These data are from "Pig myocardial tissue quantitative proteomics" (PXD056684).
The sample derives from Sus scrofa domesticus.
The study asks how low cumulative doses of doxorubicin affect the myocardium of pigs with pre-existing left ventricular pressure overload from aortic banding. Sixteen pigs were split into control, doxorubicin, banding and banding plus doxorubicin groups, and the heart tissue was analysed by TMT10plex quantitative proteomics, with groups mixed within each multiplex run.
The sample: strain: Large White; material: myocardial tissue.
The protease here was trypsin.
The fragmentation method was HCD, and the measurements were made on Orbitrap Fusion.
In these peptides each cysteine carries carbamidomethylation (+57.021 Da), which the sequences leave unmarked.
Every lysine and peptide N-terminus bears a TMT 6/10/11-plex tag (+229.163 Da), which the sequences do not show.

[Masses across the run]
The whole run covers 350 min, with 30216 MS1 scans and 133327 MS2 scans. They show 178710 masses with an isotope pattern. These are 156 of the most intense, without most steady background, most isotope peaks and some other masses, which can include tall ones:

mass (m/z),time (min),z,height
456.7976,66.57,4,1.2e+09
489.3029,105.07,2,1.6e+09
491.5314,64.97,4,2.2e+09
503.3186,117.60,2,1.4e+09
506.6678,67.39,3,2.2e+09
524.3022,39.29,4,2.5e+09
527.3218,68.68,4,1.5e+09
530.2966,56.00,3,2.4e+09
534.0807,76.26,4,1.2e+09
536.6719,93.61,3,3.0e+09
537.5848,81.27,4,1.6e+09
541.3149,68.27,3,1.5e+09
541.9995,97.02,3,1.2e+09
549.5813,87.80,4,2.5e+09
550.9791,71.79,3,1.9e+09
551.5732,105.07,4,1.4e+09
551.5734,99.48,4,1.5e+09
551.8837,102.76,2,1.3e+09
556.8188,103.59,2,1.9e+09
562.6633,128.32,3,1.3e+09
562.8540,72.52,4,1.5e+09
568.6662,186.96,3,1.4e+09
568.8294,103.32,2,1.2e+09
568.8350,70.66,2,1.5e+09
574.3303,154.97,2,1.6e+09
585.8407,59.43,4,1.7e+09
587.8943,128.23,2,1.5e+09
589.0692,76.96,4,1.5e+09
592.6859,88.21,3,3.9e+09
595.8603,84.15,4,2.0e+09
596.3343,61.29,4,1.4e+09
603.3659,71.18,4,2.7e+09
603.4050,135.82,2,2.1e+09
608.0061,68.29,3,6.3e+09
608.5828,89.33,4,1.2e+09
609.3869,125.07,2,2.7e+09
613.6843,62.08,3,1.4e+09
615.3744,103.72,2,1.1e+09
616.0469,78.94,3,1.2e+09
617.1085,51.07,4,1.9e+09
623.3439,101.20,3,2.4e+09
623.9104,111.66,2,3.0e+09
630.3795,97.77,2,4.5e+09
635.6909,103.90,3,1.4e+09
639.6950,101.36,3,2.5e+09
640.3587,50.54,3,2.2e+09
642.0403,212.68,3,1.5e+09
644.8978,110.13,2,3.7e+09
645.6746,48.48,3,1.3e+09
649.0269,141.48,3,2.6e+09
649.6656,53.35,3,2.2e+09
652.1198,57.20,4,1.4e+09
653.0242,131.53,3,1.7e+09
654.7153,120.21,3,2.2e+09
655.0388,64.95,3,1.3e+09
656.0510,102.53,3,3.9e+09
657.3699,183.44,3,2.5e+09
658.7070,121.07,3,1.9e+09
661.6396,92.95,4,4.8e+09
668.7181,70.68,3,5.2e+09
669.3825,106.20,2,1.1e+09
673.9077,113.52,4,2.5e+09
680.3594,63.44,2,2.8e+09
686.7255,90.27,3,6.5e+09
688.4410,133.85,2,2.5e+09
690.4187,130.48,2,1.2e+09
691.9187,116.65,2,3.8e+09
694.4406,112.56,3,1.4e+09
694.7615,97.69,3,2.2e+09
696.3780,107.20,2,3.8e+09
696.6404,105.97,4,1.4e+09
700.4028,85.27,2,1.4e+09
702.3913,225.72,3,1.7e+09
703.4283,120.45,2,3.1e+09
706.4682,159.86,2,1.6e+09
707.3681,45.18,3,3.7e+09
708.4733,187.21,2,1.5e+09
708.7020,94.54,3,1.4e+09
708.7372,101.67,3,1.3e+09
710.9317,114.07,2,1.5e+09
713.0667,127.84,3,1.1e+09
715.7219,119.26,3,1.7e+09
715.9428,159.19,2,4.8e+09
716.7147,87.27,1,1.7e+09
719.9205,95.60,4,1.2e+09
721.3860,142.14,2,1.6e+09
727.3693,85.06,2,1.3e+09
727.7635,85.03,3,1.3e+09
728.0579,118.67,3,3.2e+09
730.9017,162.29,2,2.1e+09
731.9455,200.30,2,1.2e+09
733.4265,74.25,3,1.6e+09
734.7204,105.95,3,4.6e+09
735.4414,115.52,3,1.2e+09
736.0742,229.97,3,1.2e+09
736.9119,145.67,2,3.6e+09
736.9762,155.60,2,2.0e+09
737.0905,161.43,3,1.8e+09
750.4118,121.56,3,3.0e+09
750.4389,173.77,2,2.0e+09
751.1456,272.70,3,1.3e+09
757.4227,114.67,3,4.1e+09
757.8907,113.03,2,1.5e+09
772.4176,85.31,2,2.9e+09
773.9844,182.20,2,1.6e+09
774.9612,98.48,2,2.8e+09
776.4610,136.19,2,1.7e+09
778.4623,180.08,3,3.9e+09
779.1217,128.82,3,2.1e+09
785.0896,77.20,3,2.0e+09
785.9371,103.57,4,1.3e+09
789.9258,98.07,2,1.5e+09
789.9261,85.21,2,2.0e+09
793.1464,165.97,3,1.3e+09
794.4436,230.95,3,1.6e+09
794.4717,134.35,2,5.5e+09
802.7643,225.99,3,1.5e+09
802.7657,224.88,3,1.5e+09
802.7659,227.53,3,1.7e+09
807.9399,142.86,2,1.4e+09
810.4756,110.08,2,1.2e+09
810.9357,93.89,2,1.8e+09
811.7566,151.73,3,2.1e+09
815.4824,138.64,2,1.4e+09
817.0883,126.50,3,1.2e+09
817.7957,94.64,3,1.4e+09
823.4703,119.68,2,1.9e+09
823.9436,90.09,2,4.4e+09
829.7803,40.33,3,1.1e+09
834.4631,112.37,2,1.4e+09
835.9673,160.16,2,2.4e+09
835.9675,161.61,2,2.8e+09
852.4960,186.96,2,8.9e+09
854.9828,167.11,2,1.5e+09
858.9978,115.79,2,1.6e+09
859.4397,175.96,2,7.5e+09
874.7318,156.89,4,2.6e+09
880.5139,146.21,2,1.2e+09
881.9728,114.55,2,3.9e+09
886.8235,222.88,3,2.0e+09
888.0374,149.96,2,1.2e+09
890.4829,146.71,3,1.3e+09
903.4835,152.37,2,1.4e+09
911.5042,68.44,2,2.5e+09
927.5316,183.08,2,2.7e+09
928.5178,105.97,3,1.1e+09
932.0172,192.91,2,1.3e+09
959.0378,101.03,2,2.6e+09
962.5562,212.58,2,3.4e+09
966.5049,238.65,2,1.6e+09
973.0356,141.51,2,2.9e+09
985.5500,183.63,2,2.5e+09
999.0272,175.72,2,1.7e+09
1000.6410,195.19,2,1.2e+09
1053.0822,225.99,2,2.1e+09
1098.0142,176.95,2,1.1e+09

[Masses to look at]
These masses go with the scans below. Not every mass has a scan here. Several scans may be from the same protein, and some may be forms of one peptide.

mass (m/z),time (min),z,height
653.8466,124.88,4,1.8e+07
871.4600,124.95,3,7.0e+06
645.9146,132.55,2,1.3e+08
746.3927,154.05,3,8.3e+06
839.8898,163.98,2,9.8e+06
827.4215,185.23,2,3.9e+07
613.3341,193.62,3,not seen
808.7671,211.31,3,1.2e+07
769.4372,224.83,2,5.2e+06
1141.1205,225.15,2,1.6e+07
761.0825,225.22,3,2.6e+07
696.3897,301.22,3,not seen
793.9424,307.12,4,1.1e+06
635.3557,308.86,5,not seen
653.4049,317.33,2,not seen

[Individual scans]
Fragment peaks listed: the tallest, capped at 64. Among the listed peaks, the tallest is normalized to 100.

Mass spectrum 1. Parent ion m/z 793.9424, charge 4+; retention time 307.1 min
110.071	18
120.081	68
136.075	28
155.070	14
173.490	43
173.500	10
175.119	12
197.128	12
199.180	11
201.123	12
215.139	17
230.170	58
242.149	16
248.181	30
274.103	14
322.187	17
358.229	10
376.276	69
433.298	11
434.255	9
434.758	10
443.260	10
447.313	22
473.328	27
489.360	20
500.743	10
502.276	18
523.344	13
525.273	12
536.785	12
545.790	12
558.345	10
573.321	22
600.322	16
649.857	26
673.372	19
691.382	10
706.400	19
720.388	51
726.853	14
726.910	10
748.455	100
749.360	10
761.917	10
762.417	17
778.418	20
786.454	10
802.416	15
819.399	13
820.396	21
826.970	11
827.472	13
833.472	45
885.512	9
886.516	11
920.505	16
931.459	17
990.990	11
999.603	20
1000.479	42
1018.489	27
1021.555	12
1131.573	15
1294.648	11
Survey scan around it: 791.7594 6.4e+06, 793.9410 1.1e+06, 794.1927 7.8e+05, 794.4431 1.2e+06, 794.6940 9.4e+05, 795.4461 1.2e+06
Matches:
1. QSGAFLSTSEGLILQLVGDAAHPQFK: very strong
Ions assigned:
376.276	y1 +K
523.344	y2 +F
748.455	y4 +PQ
885.512	y5 +H
443.260	y5^2
600.322	y9^2
649.857	y10^2 +V
706.400	y11^2 +L
826.970	y13^2 +LQ
358.229	b1 +Q
573.321	b4 +SGA
720.388	b5 +F
833.472	b6 +L
920.505	b7 +S
1021.555	b8 +T
1294.648	b11 +SEG
761.917	y12-17^2
201.123	int(LS)
242.149	int(LQ)
274.103	int(SEG)
110.071	immonium H
120.081	immonium F
230.170	whole tag
762.417	y12-17^2 M+1
827.472	y13^2 M+1

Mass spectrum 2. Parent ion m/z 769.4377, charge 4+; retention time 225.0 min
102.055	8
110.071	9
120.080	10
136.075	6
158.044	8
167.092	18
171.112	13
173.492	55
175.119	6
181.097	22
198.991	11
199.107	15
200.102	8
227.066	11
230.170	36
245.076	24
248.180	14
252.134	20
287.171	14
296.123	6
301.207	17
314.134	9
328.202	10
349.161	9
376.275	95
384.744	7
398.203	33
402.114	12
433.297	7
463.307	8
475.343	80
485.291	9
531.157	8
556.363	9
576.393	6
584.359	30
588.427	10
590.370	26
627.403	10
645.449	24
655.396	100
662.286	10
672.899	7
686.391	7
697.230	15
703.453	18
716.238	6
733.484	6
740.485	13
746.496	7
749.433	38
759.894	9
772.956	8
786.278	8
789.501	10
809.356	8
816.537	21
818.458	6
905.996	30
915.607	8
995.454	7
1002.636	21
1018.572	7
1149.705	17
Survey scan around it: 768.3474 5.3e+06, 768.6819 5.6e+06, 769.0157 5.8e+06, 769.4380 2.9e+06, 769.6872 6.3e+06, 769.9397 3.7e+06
Matches: unassigned

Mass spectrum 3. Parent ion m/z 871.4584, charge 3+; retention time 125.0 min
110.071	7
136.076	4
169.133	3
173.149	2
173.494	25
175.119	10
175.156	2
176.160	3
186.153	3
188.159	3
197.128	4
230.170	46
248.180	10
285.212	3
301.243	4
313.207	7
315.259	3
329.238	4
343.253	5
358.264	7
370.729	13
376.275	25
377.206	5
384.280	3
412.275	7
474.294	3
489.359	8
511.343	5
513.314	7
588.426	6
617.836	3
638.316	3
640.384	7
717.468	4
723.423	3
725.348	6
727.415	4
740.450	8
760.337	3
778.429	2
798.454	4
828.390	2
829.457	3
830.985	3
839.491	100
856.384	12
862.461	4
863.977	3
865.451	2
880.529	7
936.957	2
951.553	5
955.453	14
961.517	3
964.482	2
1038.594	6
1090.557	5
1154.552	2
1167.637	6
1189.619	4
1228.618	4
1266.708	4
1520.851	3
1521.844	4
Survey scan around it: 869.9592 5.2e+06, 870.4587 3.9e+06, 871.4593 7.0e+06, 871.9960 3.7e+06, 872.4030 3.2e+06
Matches:
1. TCFSMVPVVQHELDARPQLR: strong
Ions assigned:
175.119	y1 +R
513.314	y4 +PQL
740.450	y6 +AR
370.729	y6^2
617.836	y10^2
829.457	y14^2
638.316	b3 +TCF
725.348	b4 +S
856.384	b5 +M
955.453	b6 +V
936.957	b14^2
723.423	y6-17
828.390	a5
865.451	precursor-18^3
110.071	immonium H
230.170	whole tag
Likely co-fragmented peptide: M[Oxidation]VVESAYEVIK/2 at m/z 871.49, with y1 376.275, y2 489.359, y3 588.426, y4 717.468, y5 880.529, b8 1154.552, y8 1167.637, y9 1266.708

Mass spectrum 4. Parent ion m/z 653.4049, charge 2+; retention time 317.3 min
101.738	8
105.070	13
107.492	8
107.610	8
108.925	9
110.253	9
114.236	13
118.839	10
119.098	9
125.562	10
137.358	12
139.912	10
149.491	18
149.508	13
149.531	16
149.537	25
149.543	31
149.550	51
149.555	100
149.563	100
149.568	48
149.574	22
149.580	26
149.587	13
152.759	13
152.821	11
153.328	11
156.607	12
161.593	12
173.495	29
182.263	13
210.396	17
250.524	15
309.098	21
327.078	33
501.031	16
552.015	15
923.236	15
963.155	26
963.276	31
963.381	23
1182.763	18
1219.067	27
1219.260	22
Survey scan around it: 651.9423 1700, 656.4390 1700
Matches: unassigned

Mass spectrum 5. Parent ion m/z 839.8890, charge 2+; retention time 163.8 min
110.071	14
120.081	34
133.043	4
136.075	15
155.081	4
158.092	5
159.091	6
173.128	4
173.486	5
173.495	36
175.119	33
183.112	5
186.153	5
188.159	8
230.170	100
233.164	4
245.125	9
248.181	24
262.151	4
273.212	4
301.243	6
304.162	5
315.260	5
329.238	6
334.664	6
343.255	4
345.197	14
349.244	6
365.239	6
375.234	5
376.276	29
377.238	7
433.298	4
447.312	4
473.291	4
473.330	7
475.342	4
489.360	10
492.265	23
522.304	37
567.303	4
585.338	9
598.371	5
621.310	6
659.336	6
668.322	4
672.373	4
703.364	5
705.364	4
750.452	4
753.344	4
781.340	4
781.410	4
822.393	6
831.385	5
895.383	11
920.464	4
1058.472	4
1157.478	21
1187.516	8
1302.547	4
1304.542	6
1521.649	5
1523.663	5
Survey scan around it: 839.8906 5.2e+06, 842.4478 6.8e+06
Matches:
1. FDECNFDFISR: very strong
Ions assigned:
175.119	y1 +R
262.151	y2 +S
375.234	y3 +I
522.304	y4 +F
1058.472	y8
1187.516	y9 +E
1302.547	y10 +D
377.238	b1 +F
492.265	b2 +D
621.310	b3 +E
781.340	b4 +C
895.383	b5 +N
1157.478	b7 +FD
1304.542	b8 +F
158.092	y1-17
245.125	y2-17
349.244	a1
753.344	a4
831.385	precursor-17^2
120.081	immonium F
133.043	immonium C(cam)
230.170	whole tag

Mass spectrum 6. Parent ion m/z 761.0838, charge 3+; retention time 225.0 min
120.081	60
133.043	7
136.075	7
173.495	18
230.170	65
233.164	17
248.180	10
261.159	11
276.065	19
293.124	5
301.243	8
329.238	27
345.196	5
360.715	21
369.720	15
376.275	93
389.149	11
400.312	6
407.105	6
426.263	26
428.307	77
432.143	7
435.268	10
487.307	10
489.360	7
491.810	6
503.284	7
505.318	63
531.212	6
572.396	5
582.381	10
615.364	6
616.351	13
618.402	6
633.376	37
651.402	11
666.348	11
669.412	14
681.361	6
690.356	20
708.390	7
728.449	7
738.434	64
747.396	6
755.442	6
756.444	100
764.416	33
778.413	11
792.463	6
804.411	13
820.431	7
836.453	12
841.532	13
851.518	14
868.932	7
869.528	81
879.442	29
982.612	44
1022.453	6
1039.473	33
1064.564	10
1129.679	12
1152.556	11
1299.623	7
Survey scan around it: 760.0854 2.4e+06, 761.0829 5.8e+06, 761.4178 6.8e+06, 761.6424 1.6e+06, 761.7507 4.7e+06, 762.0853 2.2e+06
Matches:
1. VVPGSSILFLCDMQEK: very strong
Ions assigned:
376.275	y1 +K
505.318	y2 +E
633.376	y3 +Q
764.416	y4 +M
879.442	y5 +D
1039.473	y6 +C
1152.556	y7 +L
1299.623	y8 +F
329.238	b1 +V
428.307	b2 +V
582.381	b4 +PG
669.412	b5 +S
756.444	b6 +S
869.528	b7 +I
982.612	b8 +L
1129.679	b9 +F
487.307	y2-18
615.364	y3-18
616.351	y3-17
747.396	y4-17
1022.453	y6-17
651.402	b5-18
738.434	b6-18
851.518	b7-18
301.243	a1
400.312	a2
728.449	a6
841.532	a7
233.164	int(LF-28)
261.159	int(LF)
276.065	int(CD)
389.149	int(LCD)
407.105	int(CDM)
120.081	immonium F
133.043	immonium C(cam)
230.170	whole tag

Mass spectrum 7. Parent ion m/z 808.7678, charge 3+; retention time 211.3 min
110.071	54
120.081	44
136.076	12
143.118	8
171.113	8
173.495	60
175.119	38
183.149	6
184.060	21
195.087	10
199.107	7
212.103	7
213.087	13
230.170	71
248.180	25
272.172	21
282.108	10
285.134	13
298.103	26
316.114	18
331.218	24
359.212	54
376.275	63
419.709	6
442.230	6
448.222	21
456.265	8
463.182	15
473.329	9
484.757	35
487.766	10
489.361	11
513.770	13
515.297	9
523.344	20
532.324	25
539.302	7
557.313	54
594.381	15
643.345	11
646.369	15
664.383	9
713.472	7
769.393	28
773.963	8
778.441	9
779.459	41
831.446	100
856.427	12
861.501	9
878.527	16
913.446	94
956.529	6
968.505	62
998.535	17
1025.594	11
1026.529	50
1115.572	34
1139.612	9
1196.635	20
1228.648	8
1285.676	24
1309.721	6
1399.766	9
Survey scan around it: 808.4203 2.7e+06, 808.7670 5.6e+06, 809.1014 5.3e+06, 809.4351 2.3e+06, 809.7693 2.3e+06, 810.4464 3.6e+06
Matches:
1. EPTPDSGLLGLFHGQNPLFR: very strong
Ions assigned:
175.119	y1 +R
532.324	y4 +PLF
646.369	y5 +N
831.446	y7 +GQ
968.505	y8 +H
484.757	y8^2
1115.572	y9 +F
1228.648	y10 +L
1285.676	y11 +G
643.345	y11^2
359.212	b1 +E
456.265	b2 +P
557.313	b3 +T
769.393	b5 +PD
856.427	b6 +S
913.446	b7 +G
1026.529	b8 +L
1139.612	b9 +L
1196.635	b10 +G
1309.721	b11 +L
515.297	y4-17
539.302	b3-18
331.218	a1
998.535	a8
143.118	int(GL-28)
171.113	int(GL)
195.087	int(HG)
199.107	int(PT)
212.103	int(NP)
213.087	int(PD)
285.134	int(FH)
110.071	immonium H
120.081	immonium F
230.170	whole tag

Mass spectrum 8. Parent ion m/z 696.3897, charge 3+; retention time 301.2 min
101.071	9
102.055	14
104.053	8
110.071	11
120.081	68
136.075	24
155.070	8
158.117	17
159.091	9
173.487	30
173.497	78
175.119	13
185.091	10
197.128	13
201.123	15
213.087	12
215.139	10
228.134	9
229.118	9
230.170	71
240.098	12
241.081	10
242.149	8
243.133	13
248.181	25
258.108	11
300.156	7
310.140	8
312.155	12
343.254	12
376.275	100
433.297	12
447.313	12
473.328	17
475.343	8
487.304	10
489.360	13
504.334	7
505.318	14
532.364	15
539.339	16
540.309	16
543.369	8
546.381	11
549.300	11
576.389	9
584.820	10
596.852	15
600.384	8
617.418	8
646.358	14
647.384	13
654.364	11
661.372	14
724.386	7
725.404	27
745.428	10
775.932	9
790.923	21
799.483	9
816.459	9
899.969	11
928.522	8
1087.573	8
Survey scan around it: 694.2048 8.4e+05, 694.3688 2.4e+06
Matches:
1. LSTDVAETLEQALQLAR: strong
Ions assigned:
175.119	y1 +R
487.304	y4 +QLA
600.384	y5 +L
799.483	y7 +QA
928.522	y8 +E
343.254	b1 +L
646.358	b4 +STD
745.428	b5 +V
816.459	b6 +A
101.071	immonium Q
102.055	immonium E
230.170	whole tag

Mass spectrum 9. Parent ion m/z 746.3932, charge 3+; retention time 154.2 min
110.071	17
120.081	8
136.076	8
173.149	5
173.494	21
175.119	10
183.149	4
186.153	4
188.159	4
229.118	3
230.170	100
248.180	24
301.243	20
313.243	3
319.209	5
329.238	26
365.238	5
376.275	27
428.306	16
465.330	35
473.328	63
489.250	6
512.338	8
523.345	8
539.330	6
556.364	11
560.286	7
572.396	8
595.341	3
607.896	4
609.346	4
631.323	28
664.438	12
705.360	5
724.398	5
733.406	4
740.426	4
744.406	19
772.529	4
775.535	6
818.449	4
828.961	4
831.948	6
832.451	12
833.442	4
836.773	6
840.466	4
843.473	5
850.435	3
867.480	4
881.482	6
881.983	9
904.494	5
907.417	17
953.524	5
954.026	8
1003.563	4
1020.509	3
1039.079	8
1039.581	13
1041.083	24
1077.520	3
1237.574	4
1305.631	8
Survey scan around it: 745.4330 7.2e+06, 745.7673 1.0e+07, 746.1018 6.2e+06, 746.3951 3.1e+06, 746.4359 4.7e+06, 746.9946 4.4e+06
Matches: unassigned

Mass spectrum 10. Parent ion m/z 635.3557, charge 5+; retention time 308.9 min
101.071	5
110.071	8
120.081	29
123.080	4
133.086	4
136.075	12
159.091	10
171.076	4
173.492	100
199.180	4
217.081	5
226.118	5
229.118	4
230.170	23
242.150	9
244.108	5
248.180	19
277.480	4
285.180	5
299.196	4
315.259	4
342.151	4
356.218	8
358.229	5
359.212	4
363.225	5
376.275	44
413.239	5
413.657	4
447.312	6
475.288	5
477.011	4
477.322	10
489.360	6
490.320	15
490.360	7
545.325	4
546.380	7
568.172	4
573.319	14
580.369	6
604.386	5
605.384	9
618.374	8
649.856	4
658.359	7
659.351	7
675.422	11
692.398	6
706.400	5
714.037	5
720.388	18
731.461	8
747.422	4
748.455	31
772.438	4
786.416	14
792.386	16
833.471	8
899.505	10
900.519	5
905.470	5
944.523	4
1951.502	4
Same neutral mass as scan 1, in a different charge state, but 2 min later. Recurring here: that scan's b1, b4, b5, b6, y1, y4, y10^2 and y11^2.
Matches:
1. QSGAFLSTSEGLILQLVGDAAHPQFK: strong
Ions assigned:
376.275	y1 +K
748.455	y4 +PQF
649.856	y10^2
706.400	y11^2 +L
358.229	b1 +Q
573.319	b4 +SGA
720.388	b5 +F
833.471	b6 +L
545.325	a4
692.398	a5
413.239	int(EGLI)
101.071	immonium Q
110.071	immonium H
120.081	immonium F
230.170	whole tag

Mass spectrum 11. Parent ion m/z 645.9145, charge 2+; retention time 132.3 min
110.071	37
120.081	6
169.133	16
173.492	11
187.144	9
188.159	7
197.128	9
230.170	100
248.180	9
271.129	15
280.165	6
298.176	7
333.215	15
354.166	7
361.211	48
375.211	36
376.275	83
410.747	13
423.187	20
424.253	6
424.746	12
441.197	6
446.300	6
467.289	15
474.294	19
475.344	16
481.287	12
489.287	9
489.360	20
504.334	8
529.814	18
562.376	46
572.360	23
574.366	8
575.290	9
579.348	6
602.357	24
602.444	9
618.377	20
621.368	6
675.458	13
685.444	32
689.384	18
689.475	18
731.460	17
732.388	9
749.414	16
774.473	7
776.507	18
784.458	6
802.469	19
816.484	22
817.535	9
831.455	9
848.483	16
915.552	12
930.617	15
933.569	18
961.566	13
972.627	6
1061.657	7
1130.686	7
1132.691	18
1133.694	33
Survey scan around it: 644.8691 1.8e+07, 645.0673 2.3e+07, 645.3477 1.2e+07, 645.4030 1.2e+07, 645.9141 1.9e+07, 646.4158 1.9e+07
Matches:
1. MLQSLIK: very strong
Ions assigned:
376.275	y1 +K
489.360	y2 +I
602.444	y3 +L
689.475	y4 +S
817.535	y5 +Q
930.617	y6 +L
361.211	b1 +M
474.294	b2 +L
602.357	b3 +Q
689.384	b4 +S
802.469	b5 +L
915.552	b6 +I
784.458	b5-18
333.215	a1
446.300	a2
774.473	a5
230.170	whole tag

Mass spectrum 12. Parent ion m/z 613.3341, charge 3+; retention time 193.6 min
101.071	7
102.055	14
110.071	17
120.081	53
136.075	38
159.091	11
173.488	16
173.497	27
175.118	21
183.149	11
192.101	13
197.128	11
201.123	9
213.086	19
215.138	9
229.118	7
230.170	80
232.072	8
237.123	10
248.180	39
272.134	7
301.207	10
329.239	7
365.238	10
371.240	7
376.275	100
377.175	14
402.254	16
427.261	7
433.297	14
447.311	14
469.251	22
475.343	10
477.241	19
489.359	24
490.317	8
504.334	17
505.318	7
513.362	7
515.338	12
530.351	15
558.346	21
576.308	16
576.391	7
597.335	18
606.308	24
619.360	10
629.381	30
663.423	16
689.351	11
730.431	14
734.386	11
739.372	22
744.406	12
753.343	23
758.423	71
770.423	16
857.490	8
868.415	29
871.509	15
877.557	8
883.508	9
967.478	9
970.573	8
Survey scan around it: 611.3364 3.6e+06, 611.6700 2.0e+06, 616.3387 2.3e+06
Matches:
1. ATLNELVEYVSTNR: very strong
Ions assigned:
175.118	y1 +R
477.241	y4 +STN
576.308	y5 +V
739.372	y6 +Y
868.415	y7 +E
967.478	y8 +V
301.207	b1 +A
402.254	b2 +T
515.338	b3 +L
629.381	b4 +N
758.423	b5 +E
871.509	b6 +L
970.573	b7 +V
272.134	y2-17
730.431	a5
102.055	immonium E
136.075	immonium Y
230.170	whole tag

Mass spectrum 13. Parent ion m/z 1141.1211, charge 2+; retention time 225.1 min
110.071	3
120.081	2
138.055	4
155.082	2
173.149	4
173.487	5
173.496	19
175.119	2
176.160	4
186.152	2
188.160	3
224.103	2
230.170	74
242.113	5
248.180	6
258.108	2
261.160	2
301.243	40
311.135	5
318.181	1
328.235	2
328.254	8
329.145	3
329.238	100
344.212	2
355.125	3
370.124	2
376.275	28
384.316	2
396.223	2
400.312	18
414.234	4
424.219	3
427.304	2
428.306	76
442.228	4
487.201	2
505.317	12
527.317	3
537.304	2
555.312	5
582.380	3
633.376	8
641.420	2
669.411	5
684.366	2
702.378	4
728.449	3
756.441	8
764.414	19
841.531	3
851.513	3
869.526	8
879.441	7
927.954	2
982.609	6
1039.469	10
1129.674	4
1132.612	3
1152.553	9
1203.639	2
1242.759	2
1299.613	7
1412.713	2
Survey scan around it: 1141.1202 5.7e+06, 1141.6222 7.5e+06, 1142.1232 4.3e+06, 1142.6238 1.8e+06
Same neutral mass as scan 6, at another charge and at about the same time. Recurring here: scan 6's y1, y2, y3, y4, y5, y6, y7 and y8.
Matches:
1. VVPGSSILFLCDMQEK: very strong
Ions assigned:
376.275	y1 +K
505.317	y2 +E
633.376	y3 +Q
764.414	y4 +M
879.441	y5 +D
1039.469	y6 +C
1152.553	y7 +L
1299.613	y8 +F
1412.713	y9 +L
329.238	b1 +V
428.306	b2 +V
582.380	b4 +PG
669.411	b5 +S
756.441	b6 +S
869.526	b7 +I
982.609	b8 +L
1129.674	b9 +F
1242.759	b10 +L
851.513	b7-18
301.243	a1
400.312	a2
641.420	a5
728.449	a6
841.531	a7
1132.612	precursor-17^2
155.082	int(PG)
224.103	int(PGS-18)
242.113	int(PGS)
258.108	int(QE)
261.160	int(LF)
329.145	int(PGSS)
442.228	int(PGSSI)
555.312	int(PGSSIL)
120.081	immonium F
230.170	whole tag

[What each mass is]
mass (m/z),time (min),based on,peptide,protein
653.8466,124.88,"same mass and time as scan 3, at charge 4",TCFSMVPVVQHELDARPQLR,ISOC2
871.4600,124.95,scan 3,TCFSMVPVVQHELDARPQLR,ISOC2
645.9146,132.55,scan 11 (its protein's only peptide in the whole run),MLQSLIK,ATP synthase membrane subunit 6.8PL (A0A8D0MQ61) (rests on one peptide)
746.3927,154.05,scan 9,unassigned,-
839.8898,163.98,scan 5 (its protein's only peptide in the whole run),FDECNFDFISR,CD59 (rests on one peptide)
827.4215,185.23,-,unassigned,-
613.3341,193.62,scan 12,ATLNELVEYVSTNR,Serine/threonine-protein phosphatase 2A 56 kDa regulatory subunit (A0A4X1TJN1)
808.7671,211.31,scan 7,EPTPDSGLLGLFHGQNPLFR,ISOC2
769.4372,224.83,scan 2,unassigned,-
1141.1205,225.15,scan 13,VVPGSSILFLCDMQEK,ISOC2
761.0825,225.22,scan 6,VVPGSSILFLCDMQEK,ISOC2
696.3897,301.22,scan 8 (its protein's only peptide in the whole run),LSTDVAETLEQALQLAR,DST (rests on one peptide)
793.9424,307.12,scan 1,QSGAFLSTSEGLILQLVGDAAHPQFK,ISOC2
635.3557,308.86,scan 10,QSGAFLSTSEGLILQLVGDAAHPQFK,ISOC2
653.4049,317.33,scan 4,unassigned,-

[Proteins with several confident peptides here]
- Scans 1, 3, 6, 7, 10 and 13: 4 peptides of Isochorismatase domain containing 2 (ISOC2, A0A5G2QW66). These scans cover residues 11-26, 82-101, 169-194 and 202-221 of its 221 residues.